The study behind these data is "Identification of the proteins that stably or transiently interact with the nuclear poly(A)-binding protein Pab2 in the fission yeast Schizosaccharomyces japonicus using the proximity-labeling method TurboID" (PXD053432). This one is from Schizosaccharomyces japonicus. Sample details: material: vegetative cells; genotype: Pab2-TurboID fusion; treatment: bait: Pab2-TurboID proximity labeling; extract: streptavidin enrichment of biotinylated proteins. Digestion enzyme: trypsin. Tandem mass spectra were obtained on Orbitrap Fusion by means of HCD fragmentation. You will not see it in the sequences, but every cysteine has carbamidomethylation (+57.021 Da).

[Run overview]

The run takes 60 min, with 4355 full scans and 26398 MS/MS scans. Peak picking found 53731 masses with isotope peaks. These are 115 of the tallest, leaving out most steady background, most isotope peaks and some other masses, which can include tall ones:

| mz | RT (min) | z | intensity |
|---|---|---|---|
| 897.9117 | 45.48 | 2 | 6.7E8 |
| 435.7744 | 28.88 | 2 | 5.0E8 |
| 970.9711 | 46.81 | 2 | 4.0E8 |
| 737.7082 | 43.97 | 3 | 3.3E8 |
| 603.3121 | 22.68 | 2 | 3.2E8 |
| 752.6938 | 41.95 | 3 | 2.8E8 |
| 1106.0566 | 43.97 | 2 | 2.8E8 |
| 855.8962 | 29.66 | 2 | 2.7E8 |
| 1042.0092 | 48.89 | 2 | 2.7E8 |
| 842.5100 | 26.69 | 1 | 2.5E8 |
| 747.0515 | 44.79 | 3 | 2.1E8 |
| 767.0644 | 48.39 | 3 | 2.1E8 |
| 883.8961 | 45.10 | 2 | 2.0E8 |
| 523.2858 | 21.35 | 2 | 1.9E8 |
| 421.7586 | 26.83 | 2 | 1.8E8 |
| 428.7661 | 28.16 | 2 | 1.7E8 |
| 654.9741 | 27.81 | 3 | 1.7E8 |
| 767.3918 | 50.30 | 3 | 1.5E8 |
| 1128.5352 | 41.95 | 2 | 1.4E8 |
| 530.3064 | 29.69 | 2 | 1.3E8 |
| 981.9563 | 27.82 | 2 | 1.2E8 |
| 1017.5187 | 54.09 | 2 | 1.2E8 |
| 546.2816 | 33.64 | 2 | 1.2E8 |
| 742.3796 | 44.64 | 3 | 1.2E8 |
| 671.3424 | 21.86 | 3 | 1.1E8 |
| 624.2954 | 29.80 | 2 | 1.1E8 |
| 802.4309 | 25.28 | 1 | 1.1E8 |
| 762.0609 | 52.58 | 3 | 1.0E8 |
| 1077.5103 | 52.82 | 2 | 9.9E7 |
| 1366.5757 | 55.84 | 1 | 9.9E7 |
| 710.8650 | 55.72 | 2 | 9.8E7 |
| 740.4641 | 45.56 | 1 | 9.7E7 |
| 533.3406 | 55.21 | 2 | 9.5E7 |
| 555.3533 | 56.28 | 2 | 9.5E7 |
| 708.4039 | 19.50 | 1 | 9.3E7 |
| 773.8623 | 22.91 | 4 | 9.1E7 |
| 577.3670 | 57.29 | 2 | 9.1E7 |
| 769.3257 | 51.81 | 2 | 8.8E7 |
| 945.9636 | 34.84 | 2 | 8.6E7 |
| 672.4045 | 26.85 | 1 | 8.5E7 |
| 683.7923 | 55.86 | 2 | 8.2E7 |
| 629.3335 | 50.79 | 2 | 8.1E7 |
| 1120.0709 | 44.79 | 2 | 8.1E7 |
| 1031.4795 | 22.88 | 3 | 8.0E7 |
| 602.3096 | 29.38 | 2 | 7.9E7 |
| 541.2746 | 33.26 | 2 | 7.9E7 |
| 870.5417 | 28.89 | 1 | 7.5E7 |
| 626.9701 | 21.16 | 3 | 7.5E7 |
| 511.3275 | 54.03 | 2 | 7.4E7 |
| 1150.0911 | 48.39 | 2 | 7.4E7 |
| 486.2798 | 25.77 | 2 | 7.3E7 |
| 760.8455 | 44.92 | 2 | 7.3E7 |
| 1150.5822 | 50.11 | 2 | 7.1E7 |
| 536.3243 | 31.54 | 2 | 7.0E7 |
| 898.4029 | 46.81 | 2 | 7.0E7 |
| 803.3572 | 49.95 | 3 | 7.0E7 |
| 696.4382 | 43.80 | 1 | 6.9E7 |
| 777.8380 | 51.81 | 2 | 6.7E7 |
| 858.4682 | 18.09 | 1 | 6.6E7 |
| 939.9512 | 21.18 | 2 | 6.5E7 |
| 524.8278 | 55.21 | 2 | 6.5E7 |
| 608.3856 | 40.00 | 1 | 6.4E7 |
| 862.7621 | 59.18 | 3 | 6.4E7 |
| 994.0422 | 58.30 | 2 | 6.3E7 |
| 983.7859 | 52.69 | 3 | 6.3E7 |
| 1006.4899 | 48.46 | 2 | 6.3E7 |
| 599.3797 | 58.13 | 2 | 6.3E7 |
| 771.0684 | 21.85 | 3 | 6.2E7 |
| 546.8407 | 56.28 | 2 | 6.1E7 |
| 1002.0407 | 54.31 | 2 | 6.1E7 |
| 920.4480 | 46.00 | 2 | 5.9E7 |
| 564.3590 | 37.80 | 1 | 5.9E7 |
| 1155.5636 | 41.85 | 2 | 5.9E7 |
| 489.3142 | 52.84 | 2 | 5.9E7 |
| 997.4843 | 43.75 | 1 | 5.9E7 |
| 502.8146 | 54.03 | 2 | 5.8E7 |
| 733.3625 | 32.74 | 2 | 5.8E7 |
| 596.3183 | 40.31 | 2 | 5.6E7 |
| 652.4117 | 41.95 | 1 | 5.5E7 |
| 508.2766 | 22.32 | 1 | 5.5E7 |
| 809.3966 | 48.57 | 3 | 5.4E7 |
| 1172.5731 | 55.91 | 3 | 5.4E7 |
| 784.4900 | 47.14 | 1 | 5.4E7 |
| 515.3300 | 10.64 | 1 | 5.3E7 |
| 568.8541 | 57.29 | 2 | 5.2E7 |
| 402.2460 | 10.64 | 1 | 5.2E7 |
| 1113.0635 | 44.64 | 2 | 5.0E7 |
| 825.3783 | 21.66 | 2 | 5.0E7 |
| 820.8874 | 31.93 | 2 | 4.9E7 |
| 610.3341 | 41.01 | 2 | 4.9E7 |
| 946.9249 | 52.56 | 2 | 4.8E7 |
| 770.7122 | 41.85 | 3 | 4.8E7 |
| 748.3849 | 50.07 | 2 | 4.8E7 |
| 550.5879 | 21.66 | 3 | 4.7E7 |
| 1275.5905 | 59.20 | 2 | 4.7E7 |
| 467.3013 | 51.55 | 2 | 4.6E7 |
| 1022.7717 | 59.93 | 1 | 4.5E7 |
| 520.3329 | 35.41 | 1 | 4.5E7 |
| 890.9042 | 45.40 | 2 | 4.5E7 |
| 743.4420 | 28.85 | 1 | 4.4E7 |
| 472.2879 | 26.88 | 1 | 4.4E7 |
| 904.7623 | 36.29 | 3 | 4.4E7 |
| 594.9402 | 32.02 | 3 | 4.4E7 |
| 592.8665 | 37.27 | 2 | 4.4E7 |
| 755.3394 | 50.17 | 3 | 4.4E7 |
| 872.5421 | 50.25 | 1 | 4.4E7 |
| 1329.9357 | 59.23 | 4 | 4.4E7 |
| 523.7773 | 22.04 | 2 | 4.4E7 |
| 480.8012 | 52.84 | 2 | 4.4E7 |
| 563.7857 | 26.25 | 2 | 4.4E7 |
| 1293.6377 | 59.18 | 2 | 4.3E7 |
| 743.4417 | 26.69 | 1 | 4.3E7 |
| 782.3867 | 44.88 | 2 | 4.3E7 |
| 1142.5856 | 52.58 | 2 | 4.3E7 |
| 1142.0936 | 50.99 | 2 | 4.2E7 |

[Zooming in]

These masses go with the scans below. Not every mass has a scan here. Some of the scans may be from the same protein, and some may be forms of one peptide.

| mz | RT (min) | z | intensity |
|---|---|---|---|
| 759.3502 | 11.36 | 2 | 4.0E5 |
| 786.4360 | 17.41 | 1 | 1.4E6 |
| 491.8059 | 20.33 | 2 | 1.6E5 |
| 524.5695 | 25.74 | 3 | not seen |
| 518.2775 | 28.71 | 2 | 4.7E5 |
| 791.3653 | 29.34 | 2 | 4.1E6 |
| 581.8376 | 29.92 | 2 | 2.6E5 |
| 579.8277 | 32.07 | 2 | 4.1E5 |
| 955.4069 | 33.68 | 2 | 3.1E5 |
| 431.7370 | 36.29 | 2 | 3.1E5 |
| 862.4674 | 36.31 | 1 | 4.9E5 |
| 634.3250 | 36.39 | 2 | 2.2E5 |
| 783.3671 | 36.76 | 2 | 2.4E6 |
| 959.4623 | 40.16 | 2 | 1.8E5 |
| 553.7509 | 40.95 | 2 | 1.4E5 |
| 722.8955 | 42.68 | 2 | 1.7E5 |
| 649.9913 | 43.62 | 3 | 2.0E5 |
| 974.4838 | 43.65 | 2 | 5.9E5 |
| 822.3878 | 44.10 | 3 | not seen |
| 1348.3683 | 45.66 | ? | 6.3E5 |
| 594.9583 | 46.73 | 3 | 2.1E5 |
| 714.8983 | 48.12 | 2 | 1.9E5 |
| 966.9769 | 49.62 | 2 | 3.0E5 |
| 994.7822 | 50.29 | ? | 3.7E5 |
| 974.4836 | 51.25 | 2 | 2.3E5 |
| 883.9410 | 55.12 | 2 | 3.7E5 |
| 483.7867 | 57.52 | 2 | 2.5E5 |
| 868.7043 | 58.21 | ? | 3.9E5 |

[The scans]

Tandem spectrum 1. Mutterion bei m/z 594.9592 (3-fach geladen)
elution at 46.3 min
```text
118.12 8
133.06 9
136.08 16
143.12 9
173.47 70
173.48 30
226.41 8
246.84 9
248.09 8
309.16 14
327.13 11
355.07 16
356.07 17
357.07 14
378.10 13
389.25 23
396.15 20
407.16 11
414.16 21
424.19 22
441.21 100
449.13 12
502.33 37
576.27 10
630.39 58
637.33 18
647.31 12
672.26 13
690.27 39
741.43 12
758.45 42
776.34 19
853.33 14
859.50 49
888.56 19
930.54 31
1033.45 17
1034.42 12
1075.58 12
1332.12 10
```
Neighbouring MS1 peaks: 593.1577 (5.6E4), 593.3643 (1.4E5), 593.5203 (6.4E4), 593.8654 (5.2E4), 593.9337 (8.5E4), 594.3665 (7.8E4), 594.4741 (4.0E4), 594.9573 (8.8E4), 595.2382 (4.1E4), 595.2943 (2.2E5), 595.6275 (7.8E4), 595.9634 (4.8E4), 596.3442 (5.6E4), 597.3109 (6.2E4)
Peptide: GLM[+15.9949]DDAAYATQQLTLR
Chance of being right: 90%
Protein: RNA-binding protein (rnc1, B6K7V3)
Fragment matches: 136.08 -> imm Y; 143.12 -> a(2); 378.10 -> internal M[+15.9949]DD; 389.25 -> y(3); 449.13 -> internal M[+15.9949]DDA; 502.33 -> y(4); 630.39 -> y(5); 672.26 -> b(7)-H2O; 690.27 -> b(7); 758.45 -> y(6); 853.33 -> b(8); 859.50 -> y(7); 930.54 -> y(8); 1075.58 -> y(9)-H2O

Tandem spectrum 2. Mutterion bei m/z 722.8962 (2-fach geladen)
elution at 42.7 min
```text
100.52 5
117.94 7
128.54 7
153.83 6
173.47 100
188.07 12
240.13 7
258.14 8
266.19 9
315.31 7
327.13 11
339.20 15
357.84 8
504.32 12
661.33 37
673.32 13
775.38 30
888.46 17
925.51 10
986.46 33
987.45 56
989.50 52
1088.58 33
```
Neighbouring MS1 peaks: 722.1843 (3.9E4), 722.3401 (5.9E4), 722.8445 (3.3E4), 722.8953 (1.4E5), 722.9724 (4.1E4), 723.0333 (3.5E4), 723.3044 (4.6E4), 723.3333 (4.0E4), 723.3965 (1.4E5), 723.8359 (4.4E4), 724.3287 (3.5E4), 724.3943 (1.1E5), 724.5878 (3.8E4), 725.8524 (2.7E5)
Peptide: AVSVVTLNPEM[+15.9949]LR
Chance of being right: 99%
Protein: Transcription elongation factor complex subunit Iws1 (iws1, B6K1U8)
Fragment matches: 240.13 -> b(3)-H2O; 258.14 -> b(3); 339.20 -> b(4)-H2O; 661.33 -> y(5); 775.38 -> y(6); 888.46 -> y(7); 925.51 -> y(8)-CH4SO; 989.50 -> y(8); 1088.58 -> y(9)

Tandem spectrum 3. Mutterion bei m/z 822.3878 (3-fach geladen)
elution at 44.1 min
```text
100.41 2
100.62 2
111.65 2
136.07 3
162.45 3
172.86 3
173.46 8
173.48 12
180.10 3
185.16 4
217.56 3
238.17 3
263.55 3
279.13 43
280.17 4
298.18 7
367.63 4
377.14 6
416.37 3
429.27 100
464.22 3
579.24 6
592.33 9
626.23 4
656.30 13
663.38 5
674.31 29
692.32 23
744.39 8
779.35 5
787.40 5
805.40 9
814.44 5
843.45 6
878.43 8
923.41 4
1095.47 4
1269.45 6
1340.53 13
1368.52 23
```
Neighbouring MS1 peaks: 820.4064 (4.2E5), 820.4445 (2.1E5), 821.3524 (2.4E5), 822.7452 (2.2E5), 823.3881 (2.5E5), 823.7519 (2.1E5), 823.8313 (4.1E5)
Peptide: unassigned

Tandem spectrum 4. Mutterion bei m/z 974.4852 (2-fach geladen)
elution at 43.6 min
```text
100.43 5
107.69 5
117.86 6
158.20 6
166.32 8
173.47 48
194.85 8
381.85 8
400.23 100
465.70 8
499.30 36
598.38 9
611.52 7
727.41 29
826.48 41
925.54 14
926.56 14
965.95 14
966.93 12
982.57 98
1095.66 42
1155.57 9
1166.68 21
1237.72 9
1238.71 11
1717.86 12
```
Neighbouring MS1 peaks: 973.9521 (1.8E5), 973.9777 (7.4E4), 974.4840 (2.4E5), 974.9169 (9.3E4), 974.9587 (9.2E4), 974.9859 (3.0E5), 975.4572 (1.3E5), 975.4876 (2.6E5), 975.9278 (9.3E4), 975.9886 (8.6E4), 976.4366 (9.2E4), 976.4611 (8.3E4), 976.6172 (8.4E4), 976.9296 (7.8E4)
Peptide: YNGM[+15.9949]NDAALGVVEVVPGAR
Chance of being right: 99%
Protein: Uncharacterized protein (SJAG_03269, B6K3S8)
Fragment matches: 400.23 -> y(4); 499.30 -> y(5); 727.41 -> y(7); 826.48 -> y(8); 925.54 -> y(9); 965.95 -> precursor-NH3 2+; 982.57 -> y(10); 1095.66 -> y(11); 1166.68 -> y(12); 1237.72 -> y(13); 1238.71 -> y(13) iso1

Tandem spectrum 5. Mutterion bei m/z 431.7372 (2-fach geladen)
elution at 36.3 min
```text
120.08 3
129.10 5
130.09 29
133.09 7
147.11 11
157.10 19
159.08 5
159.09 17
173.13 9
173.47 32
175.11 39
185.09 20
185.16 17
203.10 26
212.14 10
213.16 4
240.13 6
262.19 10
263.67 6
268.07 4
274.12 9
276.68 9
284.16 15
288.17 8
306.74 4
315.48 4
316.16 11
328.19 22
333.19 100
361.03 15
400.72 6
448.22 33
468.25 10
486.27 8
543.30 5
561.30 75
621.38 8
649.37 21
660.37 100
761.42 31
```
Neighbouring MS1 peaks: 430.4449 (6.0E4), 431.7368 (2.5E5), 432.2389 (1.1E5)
Peptide: TTVLDWK
Chance of being right: 99%
Protein: Uncharacterized protein (SJAG_03269, B6K3S8)
Fragment matches: 129.10 -> y(1)-H2O; 130.09 -> y(1)-NH3; 147.11 -> y(1); 159.09 -> imm W; 175.11 -> a(2); 185.09 -> b(2)-H2O; 185.16 -> internal VL-CO; 203.10 -> b(2); 213.16 -> internal VL; 284.16 -> b(3)-H2O; 316.16 -> y(2)-NH3; 328.19 -> internal VLD; 333.19 -> y(2); 448.22 -> y(3); 543.30 -> y(4)-H2O; 561.30 -> y(4); 660.37 -> y(5); 761.42 -> y(6)

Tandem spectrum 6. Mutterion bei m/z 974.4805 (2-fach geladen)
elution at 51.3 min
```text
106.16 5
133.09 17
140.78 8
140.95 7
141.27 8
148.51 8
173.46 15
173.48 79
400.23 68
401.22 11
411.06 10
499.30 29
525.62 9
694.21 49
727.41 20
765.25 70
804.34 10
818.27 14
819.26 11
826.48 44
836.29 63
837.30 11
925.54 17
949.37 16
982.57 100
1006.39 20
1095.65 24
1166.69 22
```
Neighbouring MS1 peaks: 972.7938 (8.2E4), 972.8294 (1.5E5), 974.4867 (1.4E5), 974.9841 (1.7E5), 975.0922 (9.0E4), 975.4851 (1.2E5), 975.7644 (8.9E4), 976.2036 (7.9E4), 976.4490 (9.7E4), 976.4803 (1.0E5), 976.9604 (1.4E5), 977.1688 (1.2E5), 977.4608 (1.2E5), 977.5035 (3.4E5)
The same precursor as scan 4, but 8 min later. Shared peaks include that scan's y(4), y(5), y(7), y(8), y(9), y(10), y(11) and y(12).
Peptide: YNGM[+15.9949]NDAALGVVEVVPGAR
Chance of being right: 90%
Protein: Uncharacterized protein (SJAG_03269, B6K3S8)
Fragment matches: 400.23 -> y(4); 499.30 -> y(5); 694.21 -> b(6)-NH3; 727.41 -> y(7); 765.25 -> b(7)-NH3; 826.48 -> y(8); 836.29 -> b(8)-NH3; 925.54 -> y(9); 949.37 -> b(9)-NH3; 982.57 -> y(10); 1006.39 -> b(10)-NH3; 1095.65 -> y(11); 1166.69 -> y(12)

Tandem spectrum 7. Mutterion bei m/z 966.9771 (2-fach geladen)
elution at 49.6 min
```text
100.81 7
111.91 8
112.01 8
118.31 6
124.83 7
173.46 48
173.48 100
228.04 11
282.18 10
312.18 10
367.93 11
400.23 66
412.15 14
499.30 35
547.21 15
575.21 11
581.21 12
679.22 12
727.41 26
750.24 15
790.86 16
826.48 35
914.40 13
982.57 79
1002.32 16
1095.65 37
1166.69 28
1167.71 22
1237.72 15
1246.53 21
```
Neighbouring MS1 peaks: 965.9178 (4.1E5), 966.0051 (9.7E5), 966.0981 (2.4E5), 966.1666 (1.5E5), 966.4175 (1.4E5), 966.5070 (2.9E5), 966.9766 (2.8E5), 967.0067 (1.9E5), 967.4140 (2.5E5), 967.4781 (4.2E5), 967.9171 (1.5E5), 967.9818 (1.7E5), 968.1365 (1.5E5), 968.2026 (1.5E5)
Against scan 6, the neutral mass is about 15.01 Da lighter. The peaks in common include scan 6's y(4), y(5), y(7), y(8), y(10), y(11) and y(12).
Peptide: YN[+0.9840]GMNDAALGVVEVVPGAR
Chance of being right: 80%
Also possible: YNGMN[+0.9840]DAALGVVEVVPGAR [10%]
Protein: Uncharacterized protein (SJAG_03269, B6K3S8)
Fragment matches (top candidate): 400.23 -> y(4); 499.30 -> y(5); 581.21 -> b(5); 727.41 -> y(7); 750.24 -> b(7)-NH3; 826.48 -> y(8); 982.57 -> y(10); 1095.65 -> y(11); 1166.69 -> y(12); 1237.72 -> y(13)

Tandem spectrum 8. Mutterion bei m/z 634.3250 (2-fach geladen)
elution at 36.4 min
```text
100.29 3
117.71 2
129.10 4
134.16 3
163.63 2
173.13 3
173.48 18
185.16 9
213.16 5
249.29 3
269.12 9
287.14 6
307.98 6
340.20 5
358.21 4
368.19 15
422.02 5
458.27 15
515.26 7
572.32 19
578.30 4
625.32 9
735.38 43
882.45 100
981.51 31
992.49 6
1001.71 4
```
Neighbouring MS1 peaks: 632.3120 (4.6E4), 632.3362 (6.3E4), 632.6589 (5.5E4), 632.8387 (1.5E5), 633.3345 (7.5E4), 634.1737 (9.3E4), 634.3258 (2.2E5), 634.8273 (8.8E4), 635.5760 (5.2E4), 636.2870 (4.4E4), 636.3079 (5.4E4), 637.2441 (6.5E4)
Peptide: GAGTVFYNPVSR
Chance of being right: 90%
Protein: RNA-binding protein (rnc1, B6K7V3)
Fragment matches: 269.12 -> b(4)-H2O; 287.14 -> b(4); 368.19 -> y(6) 2+; 458.27 -> y(4); 515.26 -> b(6)-H2O; 572.32 -> y(5); 625.32 -> precursor-H2O 2+; 735.38 -> y(6); 882.45 -> y(7); 981.51 -> y(8)

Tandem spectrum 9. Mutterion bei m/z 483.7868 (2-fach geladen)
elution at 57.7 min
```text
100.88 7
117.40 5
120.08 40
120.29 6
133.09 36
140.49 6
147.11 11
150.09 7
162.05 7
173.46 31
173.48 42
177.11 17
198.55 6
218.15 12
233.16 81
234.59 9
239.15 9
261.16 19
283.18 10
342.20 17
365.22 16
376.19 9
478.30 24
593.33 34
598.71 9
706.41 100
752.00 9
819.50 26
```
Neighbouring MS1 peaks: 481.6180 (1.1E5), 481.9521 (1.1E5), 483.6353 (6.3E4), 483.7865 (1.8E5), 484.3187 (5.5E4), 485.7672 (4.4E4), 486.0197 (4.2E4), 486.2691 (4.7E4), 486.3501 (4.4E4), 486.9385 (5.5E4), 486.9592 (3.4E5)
Peptide: FIIDIFAK
Chance of being right: 99%
Protein: RNA-binding protein (rnc1, B6K7V3)
Fragment matches: 120.08 -> imm F; 147.11 -> y(1); 218.15 -> y(2); 233.16 -> a(2); 261.16 -> b(2); 342.20 -> internal IID; 365.22 -> y(3); 376.19 -> internal DIF; 478.30 -> y(4); 593.33 -> y(5); 706.41 -> y(6); 819.50 -> y(7)

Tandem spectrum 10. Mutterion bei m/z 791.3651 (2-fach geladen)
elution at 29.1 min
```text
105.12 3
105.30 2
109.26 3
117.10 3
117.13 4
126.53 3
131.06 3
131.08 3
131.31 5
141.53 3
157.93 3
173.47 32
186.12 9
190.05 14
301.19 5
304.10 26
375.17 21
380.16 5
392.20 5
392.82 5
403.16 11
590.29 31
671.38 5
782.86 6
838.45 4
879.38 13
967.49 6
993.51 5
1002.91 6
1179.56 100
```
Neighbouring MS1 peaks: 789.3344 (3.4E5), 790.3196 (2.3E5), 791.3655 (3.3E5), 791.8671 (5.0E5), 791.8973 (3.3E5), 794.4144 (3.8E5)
Peptide: [+42.0106]-M[+15.9949]NVPDETAHLDGPK
Chance of being right: 90%
Protein: Uncharacterized protein (SJAG_03269, B6K3S8)
Fragment matches: 190.05 -> b(1); 301.19 -> y(3); 304.10 -> b(2); 375.17 -> a(3); 403.16 -> b(3); 590.29 -> y(11) 2+; 782.86 -> precursor-NH3 2+; 838.45 -> y(8); 967.49 -> y(9); 1179.56 -> y(11)

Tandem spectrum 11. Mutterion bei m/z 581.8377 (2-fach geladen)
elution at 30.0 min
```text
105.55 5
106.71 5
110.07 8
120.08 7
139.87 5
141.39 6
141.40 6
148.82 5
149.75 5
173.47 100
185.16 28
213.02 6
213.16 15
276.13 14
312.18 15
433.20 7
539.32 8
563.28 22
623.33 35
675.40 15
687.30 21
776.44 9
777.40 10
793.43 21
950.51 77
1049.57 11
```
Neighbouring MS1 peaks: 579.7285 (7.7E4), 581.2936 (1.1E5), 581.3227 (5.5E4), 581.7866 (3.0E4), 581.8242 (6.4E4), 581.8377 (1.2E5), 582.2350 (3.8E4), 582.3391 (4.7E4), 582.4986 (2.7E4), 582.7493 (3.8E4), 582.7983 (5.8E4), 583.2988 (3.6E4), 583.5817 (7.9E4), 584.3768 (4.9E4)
Peptide: IVSSTGALSLSK
Chance of being right: 90%
Protein: Dihydrolipoyl dehydrogenase (dld1, B6K3U9)
Fragment matches: 185.16 -> a(2); 213.16 -> b(2); 675.40 -> y(7); 776.44 -> y(8); 950.51 -> y(10); 1049.57 -> y(11)

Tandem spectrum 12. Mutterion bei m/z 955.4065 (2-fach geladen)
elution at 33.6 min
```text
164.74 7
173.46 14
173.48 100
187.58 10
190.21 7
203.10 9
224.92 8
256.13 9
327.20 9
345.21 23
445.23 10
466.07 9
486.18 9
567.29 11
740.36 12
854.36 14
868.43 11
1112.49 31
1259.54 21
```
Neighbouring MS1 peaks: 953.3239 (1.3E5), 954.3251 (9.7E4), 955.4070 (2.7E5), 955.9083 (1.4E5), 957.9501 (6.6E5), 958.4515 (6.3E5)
Peptide: TTADDFFDEQEEHPTK
Chance of being right: 90%
Protein: Transcription elongation factor complex subunit Iws1 (iws1, B6K1U8)
Fragment matches: 203.10 -> b(2); 256.13 -> b(3)-H2O; 327.20 -> y(3)-H2O; 345.21 -> y(3); 486.18 -> b(5)-H2O; 740.36 -> y(6); 854.36 -> y(14) 2+; 1112.49 -> y(9); 1259.54 -> y(10)

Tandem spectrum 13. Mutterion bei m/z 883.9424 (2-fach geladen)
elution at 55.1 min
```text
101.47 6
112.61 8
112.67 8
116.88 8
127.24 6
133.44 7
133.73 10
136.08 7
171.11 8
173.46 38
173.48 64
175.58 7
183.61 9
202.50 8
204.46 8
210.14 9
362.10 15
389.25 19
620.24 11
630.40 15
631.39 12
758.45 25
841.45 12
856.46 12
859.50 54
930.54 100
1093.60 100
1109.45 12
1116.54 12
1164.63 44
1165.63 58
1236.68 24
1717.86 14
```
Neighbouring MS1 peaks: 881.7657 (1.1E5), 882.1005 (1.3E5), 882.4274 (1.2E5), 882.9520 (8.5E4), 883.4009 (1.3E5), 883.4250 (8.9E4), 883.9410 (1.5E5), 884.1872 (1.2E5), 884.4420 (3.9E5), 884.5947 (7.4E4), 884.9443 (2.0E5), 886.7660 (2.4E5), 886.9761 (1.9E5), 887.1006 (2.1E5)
Compared with scan 1, this peptide measures about 15.99 Da lighter. Shared peaks include that scan's y(3), y(5), y(6), y(7) and y(8).
Peptide: GLMDDAAYATQQLTLR
Chance of being right: 99%
Protein: RNA-binding protein (rnc1, B6K7V3)
Fragment matches: 136.08 -> imm Y; 171.11 -> b(2); 362.10 -> internal MDD; 389.25 -> y(3); 630.40 -> y(5); 758.45 -> y(6); 859.50 -> y(7); 930.54 -> y(8); 1093.60 -> y(9); 1164.63 -> y(10); 1165.63 -> y(10) iso1

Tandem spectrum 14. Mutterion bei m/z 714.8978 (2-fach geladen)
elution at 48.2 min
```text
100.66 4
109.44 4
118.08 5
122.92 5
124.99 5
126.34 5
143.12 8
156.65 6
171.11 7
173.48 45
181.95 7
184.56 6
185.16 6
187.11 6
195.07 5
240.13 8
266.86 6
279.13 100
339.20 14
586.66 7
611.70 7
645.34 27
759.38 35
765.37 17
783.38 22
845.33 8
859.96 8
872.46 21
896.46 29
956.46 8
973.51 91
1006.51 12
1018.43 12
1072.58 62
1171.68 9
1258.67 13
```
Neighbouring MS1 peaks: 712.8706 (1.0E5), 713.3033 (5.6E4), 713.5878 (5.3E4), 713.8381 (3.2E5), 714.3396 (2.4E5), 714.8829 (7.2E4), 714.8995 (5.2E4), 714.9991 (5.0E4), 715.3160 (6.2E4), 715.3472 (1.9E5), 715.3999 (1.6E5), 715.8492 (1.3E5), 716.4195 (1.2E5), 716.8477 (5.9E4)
Against scan 2, this peptide measures about 16.00 Da lighter. Moved by the same mass: that scan's y(5) to 645.34, y(6) to 759.38, y(7) to 872.46, y(8) to 973.51, y(9) to 1072.58.
Peptide: AVSVVTLNPEMLR
Chance of being right: 99%
Protein: Transcription elongation factor complex subunit Iws1 (iws1, B6K1U8)
Fragment matches: 143.12 -> a(2); 171.11 -> b(2); 187.11 -> internal VS; 240.13 -> b(3)-H2O; 339.20 -> b(4)-H2O; 645.34 -> y(5); 759.38 -> y(6); 872.46 -> y(7); 973.51 -> y(8); 1072.58 -> y(9); 1258.67 -> y(11)

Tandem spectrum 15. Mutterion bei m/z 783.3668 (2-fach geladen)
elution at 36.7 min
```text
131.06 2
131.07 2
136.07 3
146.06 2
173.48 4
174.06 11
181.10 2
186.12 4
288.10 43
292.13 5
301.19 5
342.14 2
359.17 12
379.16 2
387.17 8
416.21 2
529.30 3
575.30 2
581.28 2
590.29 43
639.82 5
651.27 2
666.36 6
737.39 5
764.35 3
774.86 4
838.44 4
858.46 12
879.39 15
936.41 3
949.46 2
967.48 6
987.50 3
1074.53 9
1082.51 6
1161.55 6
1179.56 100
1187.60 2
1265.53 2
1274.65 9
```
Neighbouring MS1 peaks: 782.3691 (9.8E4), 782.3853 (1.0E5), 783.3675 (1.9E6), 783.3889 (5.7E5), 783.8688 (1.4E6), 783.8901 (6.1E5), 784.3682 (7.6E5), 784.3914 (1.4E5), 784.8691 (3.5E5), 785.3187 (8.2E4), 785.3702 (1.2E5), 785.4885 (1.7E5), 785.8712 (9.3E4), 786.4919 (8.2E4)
Relative to scan 10, this peptide measures about 16.00 Da lighter. Shared peaks include that scan's y(3), y(8), y(9), y(11) and y(11) 2+. Shifted by that mass: scan 10's b(1) to 174.06, b(2) to 288.10, b(3) to 387.17.
Peptide: [+42.0106]-MNVPDETAHLDGPK
Chance of being right: 99%
Protein: Uncharacterized protein (SJAG_03269, B6K3S8)
Fragment matches: 146.06 -> a(1); 174.06 -> b(1); 288.10 -> b(2); 301.19 -> y(3); 359.17 -> a(3); 387.17 -> b(3); 416.21 -> y(4); 529.30 -> y(5); 581.28 -> y(11)-H2O 2+; 590.29 -> y(11) 2+; 639.82 -> y(12) 2+; 651.27 -> internal PDETAH; 666.36 -> y(6); 737.39 -> y(7); 774.86 -> precursor-NH3 2+; 838.44 -> y(8); 949.46 -> y(9)-H2O; 967.48 -> y(9); 1082.51 -> y(10); 1161.55 -> y(11)-H2O; 1179.56 -> y(11)
Likely interfering peptide: YQSLSEPSVLDAEK, 2+, precursor 783.39. Ions: 292.13 -> b(2); 379.16 -> b(3); 575.30 -> y(5); 858.46 -> y(8); 987.50 -> y(9); 1074.53 -> y(10); 1274.65 -> y(12)

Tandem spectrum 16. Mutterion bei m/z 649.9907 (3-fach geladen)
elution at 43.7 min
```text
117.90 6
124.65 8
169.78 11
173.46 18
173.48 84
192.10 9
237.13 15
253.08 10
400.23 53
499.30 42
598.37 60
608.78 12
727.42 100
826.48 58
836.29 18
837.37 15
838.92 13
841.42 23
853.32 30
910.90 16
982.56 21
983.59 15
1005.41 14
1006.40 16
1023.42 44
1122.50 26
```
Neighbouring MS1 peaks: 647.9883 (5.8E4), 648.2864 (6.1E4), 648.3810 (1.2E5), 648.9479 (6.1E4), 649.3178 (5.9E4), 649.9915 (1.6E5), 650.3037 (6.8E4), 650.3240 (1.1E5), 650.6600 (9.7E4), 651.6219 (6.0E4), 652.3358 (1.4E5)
The same neutral mass as scan 6, in a different charge state, but 8 min earlier. Shared peaks include scan 6's y(4), y(5), y(7), y(8) and y(10).
Peptide: YNGM[+15.9949]NDAALGVVEVVPGAR
Chance of being right: 90%
Protein: Uncharacterized protein (SJAG_03269, B6K3S8)
Fragment matches: 400.23 -> y(4); 499.30 -> y(5); 598.37 -> y(6); 727.42 -> y(7); 826.48 -> y(8); 836.29 -> b(8)-NH3; 853.32 -> b(8); 982.56 -> y(10); 1005.41 -> b(10)-H2O; 1006.40 -> b(10)-NH3; 1023.42 -> b(10); 1122.50 -> b(11)

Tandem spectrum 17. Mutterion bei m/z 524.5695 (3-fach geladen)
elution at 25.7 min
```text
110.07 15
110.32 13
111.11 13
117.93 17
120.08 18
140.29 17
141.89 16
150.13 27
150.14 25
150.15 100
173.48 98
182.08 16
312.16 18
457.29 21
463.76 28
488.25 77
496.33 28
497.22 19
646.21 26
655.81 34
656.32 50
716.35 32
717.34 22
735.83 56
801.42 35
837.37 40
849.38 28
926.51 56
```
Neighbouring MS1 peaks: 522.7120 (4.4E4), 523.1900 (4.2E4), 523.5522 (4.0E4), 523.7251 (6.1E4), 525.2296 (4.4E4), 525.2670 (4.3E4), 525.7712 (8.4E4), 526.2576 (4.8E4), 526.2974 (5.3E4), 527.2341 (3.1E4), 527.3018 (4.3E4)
Peptide: TCCSHPLDIPSER
Chance of being right: 85%
Protein: isopentenyl-diphosphate Delta-isomerase (idi1, B6K6H5)
Fragment matches: 110.07 -> imm H; 463.76 -> y(8) 2+; 488.25 -> y(4); 646.21 -> b(5); 655.81 -> y(11) 2+; 716.35 -> y(6); 735.83 -> y(12) 2+; 926.51 -> y(8)

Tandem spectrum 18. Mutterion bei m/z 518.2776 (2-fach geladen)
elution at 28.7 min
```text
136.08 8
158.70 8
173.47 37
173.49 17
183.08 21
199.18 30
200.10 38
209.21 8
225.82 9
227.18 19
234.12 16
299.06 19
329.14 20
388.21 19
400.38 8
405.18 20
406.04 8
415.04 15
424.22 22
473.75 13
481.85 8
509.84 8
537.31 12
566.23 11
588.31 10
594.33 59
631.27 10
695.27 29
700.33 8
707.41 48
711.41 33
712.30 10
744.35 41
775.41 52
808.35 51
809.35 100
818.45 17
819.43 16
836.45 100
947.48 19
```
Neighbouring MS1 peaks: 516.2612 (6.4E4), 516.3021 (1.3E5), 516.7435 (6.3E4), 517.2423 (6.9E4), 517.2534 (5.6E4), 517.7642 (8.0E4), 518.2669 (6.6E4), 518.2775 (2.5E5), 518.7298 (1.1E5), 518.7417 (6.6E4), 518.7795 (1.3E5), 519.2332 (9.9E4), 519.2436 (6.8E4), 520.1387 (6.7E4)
Peptide: AQELGLNYK
Chance of being right: 99%
Protein: Dihydrolipoyl dehydrogenase (dld1, B6K3U9)
Fragment matches: 136.08 -> imm Y; 183.08 -> b(2)-NH3; 200.10 -> b(2); 329.14 -> b(3); 424.22 -> y(3); 473.75 -> y(8)-H2O 2+; 594.33 -> y(5); 707.41 -> y(6); 818.45 -> y(7)-H2O; 819.43 -> y(7)-NH3; 836.45 -> y(7); 947.48 -> y(8)-NH3

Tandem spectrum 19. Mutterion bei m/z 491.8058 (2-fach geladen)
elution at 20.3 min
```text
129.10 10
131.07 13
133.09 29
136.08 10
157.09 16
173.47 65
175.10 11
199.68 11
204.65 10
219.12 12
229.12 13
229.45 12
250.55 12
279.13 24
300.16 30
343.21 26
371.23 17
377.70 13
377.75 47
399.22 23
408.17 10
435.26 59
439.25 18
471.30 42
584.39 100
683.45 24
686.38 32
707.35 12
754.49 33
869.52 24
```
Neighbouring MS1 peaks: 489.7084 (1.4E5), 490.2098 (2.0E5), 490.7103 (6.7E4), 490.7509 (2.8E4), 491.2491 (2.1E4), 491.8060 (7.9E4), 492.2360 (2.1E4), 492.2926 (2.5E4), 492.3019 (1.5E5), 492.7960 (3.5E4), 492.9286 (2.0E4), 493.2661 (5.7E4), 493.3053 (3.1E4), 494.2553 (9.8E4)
Peptide: IDAVLKPAR
Chance of being right: 99%
Protein: Transcription elongation factor complex subunit Iws1 (iws1, B6K1U8)
Fragment matches: 229.12 -> b(2); 300.16 -> b(3); 343.21 -> y(3); 371.23 -> a(4); 377.75 -> y(7) 2+; 399.22 -> b(4); 435.26 -> y(8) 2+; 471.30 -> y(4); 584.39 -> y(5); 683.45 -> y(6); 754.49 -> y(7); 869.52 -> y(8)

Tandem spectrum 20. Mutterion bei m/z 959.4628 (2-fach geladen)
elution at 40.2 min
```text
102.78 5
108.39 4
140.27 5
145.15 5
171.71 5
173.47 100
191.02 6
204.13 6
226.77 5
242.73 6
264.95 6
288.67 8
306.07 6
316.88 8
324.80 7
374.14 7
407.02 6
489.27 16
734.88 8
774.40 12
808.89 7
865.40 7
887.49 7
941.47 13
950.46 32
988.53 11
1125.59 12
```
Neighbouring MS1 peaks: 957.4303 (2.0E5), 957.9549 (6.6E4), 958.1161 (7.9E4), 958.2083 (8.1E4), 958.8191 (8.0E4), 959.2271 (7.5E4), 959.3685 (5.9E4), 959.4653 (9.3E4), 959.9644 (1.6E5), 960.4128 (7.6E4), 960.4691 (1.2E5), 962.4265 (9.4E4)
Peptide: GTGSFVDEHTIAVDGLDGK
Chance of being right: 90%
Protein: Dihydrolipoyl dehydrogenase (dld1, B6K3U9)
Fragment matches: 204.13 -> y(2); 489.27 -> y(5); 774.40 -> y(8); 887.49 -> y(9); 950.46 -> precursor-H2O 2+; 988.53 -> y(10); 1125.59 -> y(11)

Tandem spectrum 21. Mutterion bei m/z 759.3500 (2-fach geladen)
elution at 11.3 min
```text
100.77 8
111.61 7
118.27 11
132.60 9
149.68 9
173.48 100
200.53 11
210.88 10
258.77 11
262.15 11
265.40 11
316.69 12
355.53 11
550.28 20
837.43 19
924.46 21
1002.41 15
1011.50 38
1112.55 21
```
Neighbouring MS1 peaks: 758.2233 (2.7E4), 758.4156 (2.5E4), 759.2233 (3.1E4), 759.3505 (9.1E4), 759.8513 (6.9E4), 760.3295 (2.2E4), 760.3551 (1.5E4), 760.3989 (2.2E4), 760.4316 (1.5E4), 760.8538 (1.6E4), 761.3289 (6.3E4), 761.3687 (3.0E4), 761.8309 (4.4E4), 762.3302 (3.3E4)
Peptide: GSSSSTSSSSLSTSQK
Chance of being right: 90%
Protein: Uncharacterized protein (SJAG_03269, B6K3S8)
Fragment matches: 550.28 -> y(5); 837.43 -> y(8); 924.46 -> y(9); 1011.50 -> y(10); 1112.55 -> y(11)

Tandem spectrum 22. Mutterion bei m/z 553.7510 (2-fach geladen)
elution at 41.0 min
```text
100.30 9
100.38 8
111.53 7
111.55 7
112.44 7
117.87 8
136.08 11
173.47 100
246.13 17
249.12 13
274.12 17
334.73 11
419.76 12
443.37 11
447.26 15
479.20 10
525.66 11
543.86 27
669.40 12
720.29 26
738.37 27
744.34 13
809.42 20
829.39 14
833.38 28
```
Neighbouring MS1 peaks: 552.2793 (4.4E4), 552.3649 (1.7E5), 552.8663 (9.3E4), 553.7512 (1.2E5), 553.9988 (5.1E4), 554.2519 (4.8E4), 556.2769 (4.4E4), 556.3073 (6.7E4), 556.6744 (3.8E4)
Peptide: CLIDDWER
Chance of being right: 55%
Protein: RNA-binding protein (rnc1, B6K7V3), if the peptide is right
Fragment matches: 246.13 -> a(2); 274.12 -> b(2); 720.29 -> y(5); 833.38 -> y(6)

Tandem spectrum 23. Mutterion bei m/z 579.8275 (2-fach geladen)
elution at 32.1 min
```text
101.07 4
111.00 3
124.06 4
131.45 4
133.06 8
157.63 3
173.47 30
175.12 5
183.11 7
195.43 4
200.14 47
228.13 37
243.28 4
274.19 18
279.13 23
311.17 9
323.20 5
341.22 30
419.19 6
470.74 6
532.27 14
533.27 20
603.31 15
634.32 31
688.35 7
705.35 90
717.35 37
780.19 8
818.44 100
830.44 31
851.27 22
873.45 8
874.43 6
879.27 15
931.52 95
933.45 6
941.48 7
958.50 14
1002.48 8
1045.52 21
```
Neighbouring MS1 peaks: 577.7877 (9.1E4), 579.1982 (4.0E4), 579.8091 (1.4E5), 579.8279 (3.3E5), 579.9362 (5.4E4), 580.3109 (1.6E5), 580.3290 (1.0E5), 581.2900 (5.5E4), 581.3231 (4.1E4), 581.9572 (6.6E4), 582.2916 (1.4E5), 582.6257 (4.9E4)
Peptide: NIIIATGSDVR
Chance of being right: 99%
Protein: Dihydrolipoyl dehydrogenase (dld1, B6K3U9)
Fragment matches: 175.12 -> y(1); 200.14 -> a(2); 228.13 -> b(2); 274.19 -> y(2); 341.22 -> b(3); 533.27 -> y(5); 634.32 -> y(6); 705.35 -> y(7); 818.44 -> y(8); 931.52 -> y(9)
Likely interfering peptide: ISQLNALEDR, 2+, precursor 579.81. Ions: 419.19 -> y(3); 532.27 -> y(4); 603.31 -> y(5); 717.35 -> y(6); 830.44 -> y(7); 1045.52 -> y(9)

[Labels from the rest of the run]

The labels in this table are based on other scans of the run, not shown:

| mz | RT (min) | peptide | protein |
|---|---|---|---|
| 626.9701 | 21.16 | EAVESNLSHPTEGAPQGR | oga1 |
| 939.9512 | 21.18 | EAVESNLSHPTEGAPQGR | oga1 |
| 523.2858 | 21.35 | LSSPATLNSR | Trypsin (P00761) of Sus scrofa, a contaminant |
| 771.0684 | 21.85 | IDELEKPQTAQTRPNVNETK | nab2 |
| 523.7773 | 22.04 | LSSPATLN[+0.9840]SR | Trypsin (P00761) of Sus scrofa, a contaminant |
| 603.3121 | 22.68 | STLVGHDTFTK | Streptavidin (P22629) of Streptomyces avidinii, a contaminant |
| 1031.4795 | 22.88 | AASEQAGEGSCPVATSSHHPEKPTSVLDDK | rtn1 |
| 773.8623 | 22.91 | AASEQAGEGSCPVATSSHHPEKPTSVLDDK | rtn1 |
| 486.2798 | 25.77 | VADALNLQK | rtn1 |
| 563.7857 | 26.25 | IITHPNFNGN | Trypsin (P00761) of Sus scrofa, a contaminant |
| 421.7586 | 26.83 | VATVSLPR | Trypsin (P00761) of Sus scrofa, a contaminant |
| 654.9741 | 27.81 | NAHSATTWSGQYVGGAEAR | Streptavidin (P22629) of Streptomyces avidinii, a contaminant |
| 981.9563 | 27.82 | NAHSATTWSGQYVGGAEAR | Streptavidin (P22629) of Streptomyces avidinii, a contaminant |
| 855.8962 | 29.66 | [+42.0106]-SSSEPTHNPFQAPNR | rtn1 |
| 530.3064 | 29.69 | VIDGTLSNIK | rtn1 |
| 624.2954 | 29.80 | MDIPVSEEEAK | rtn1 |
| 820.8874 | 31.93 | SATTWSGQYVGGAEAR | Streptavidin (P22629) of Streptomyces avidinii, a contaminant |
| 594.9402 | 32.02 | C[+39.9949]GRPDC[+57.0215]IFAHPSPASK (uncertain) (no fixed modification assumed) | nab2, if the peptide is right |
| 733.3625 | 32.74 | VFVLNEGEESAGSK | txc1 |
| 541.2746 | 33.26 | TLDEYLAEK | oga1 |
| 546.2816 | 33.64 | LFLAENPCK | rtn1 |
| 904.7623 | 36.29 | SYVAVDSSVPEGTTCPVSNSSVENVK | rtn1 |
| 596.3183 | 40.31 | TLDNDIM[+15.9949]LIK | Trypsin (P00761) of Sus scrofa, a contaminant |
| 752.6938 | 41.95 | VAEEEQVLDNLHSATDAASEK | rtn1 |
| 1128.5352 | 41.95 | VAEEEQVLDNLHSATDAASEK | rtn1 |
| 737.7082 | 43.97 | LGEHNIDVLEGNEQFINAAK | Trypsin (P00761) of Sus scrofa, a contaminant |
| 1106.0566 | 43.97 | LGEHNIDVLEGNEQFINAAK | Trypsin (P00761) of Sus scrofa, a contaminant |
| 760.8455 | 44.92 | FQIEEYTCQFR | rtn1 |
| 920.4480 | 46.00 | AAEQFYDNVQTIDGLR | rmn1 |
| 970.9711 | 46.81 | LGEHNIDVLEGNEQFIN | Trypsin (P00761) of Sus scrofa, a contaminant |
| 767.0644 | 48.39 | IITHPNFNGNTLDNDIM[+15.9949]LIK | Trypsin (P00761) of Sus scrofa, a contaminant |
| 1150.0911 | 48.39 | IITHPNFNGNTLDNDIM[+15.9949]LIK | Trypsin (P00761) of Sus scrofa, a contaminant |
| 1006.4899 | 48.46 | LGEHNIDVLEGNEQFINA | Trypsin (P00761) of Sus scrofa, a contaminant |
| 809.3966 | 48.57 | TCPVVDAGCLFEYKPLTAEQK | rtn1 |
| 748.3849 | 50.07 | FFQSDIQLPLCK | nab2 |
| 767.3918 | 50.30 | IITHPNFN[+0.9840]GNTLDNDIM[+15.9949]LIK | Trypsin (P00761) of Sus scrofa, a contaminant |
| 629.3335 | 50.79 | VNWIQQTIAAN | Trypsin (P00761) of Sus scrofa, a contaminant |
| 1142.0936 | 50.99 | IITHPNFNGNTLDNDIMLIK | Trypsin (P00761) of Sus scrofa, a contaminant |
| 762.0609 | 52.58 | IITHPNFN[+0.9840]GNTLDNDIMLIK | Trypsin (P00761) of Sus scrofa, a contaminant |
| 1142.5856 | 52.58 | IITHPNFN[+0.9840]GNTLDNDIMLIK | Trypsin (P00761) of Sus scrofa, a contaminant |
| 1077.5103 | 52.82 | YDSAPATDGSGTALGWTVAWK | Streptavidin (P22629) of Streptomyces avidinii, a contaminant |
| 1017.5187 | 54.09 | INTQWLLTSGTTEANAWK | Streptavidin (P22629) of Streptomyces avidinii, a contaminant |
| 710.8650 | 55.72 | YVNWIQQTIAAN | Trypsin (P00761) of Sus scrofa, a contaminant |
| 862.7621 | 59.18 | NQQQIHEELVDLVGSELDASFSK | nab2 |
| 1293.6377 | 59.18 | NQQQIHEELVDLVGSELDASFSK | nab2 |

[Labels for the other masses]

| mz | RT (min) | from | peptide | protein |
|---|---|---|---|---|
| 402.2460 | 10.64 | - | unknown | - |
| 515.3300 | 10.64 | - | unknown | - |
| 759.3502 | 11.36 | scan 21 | GSSSSTSSSSLSTSQK | Uncharacterized protein (B6K3S8) |
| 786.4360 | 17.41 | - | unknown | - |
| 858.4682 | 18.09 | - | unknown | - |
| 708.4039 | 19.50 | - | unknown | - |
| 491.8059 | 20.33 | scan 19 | IDAVLKPAR | iws1 |
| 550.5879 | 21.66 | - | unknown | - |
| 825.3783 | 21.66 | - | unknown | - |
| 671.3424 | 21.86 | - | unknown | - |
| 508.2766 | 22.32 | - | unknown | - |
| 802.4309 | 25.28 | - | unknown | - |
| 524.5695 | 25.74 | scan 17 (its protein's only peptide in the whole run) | TCCSHPLDIPSER | idi1 (rests on one peptide) |
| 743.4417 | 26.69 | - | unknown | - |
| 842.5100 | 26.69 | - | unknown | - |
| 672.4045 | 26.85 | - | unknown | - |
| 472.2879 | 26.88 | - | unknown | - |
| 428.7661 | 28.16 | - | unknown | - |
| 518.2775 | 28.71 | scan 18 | AQELGLNYK | dld1 |
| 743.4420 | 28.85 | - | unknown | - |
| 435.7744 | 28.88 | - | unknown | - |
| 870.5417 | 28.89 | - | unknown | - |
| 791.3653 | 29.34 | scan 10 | [+42.0106]-M[+15.9949]NVPDETAHLDGPK | Uncharacterized protein (B6K3S8) |
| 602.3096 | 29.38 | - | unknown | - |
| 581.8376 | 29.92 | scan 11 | IVSSTGALSLSK | dld1 |
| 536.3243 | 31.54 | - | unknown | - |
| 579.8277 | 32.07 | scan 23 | NIIIATGSDVR | dld1 |
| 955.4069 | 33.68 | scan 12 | TTADDFFDEQEEHPTK | iws1 |
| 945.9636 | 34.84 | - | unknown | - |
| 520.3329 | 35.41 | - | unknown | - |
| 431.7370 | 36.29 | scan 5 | TTVLDWK | Uncharacterized protein (B6K3S8) |
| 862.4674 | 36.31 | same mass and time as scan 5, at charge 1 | TTVLDWK | Uncharacterized protein (B6K3S8) |
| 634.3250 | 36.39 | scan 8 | GAGTVFYNPVSR | rnc1 |
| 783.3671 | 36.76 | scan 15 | [+42.0106]-MNVPDETAHLDGPK | Uncharacterized protein (B6K3S8) |
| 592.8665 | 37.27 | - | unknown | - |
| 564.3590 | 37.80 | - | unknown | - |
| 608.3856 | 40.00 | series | likely an ethoxylated polymer, one of a series with steps of C2H4O | - |
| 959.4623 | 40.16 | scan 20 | GTGSFVDEHTIAVDGLDGK | dld1 |
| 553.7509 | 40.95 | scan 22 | CLIDDWER (uncertain) | rnc1, if the peptide is right |
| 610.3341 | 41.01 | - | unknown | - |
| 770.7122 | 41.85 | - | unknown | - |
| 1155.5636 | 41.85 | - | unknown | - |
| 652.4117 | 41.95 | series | likely an ethoxylated polymer, one of a series with steps of C2H4O | - |
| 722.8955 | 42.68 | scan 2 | AVSVVTLNPEM[+15.9949]LR | iws1 |
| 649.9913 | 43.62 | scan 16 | YNGM[+15.9949]NDAALGVVEVVPGAR | Uncharacterized protein (B6K3S8) |
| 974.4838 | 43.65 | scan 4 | YNGM[+15.9949]NDAALGVVEVVPGAR | Uncharacterized protein (B6K3S8) |
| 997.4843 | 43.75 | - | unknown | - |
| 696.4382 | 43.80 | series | likely an ethoxylated polymer, one of a series with steps of C2H4O | - |
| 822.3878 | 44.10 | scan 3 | unknown | - |
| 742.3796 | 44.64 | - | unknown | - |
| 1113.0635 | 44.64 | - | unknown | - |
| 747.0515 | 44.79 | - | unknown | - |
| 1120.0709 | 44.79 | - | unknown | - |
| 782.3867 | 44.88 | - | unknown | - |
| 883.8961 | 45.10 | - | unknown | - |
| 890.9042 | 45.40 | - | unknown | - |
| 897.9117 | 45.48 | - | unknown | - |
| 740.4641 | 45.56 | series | likely an ethoxylated polymer, one of a series with steps of C2H4O | - |
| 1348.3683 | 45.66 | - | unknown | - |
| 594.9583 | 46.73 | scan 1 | GLM[+15.9949]DDAAYATQQLTLR | rnc1 |
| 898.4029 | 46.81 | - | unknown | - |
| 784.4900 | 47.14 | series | likely an ethoxylated polymer, one of a series with steps of C2H4O | - |
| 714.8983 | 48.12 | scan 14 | AVSVVTLNPEMLR | iws1 |
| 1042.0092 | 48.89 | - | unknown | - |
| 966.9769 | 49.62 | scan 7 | YN[+0.9840]GMNDAALGVVEVVPGAR (uncertain) | Uncharacterized protein (B6K3S8) |
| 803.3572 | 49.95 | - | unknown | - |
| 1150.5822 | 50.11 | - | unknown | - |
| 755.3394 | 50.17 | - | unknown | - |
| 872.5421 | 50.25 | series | likely an ethoxylated polymer, one of a series with steps of C2H4O | - |
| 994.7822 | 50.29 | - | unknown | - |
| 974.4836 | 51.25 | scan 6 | YNGM[+15.9949]NDAALGVVEVVPGAR | Uncharacterized protein (B6K3S8) |
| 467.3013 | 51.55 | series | likely an ethoxylated polymer, one of a series with steps of C2H4O | - |
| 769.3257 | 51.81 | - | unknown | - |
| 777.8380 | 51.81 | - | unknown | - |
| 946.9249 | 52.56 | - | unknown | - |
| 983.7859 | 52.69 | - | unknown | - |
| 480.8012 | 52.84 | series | likely an ethoxylated polymer, one of a series with steps of C2H4O | - |
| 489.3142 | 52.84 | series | likely an ethoxylated polymer, one of a series with steps of C2H4O | - |
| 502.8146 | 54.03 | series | likely an ethoxylated polymer, one of a series with steps of C2H4O | - |
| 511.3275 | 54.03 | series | likely an ethoxylated polymer, one of a series with steps of C2H4O | - |
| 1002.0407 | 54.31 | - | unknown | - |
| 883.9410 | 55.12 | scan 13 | GLMDDAAYATQQLTLR | rnc1 |
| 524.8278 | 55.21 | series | likely an ethoxylated polymer, one of a series with steps of C2H4O | - |
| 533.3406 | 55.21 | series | likely an ethoxylated polymer, one of a series with steps of C2H4O | - |
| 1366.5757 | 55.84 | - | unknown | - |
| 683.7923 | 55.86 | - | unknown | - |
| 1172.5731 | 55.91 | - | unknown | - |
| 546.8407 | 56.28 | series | likely an ethoxylated polymer, one of a series with steps of C2H4O | - |
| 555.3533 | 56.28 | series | likely an ethoxylated polymer, one of a series with steps of C2H4O | - |
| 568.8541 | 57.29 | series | likely an ethoxylated polymer, one of a series with steps of C2H4O | - |
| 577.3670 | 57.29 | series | likely an ethoxylated polymer, one of a series with steps of C2H4O | - |
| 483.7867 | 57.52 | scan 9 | FIIDIFAK | rnc1 |
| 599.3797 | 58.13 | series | likely an ethoxylated polymer, one of a series with steps of C2H4O | - |
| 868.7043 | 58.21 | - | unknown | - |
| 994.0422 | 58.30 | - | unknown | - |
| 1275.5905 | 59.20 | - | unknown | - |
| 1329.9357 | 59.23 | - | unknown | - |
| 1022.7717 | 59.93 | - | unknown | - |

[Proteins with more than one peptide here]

- Scans 1, 8, 9 and 13: 3 peptides of RNA-binding protein (rnc1, B6K7V3). These scans cover residues 88-103, 162-169 and 260-271 of its 395 residues. Scan 22 may belong here too.
- Scans 2, 12, 14 and 19: 3 peptides of Transcription elongation factor complex subunit Iws1 (iws1, B6K1U8). These scans cover residues 107-122, 154-162 and 319-331 of its 414 residues.
- Scans 4, 5, 6, 7, 10, 15, 16 and 21: 4 peptides of Uncharacterized protein (SJAG_03269, B6K3S8). These scans cover residues 1-37 and 109-127 of its 509 residues.
- Scans 11, 18, 20 and 23: 4 peptides of Dihydrolipoyl dehydrogenase (dld1, B6K3U9). These scans cover residues 155-173, 181-191, 203-214 and 410-418 of its 510 residues.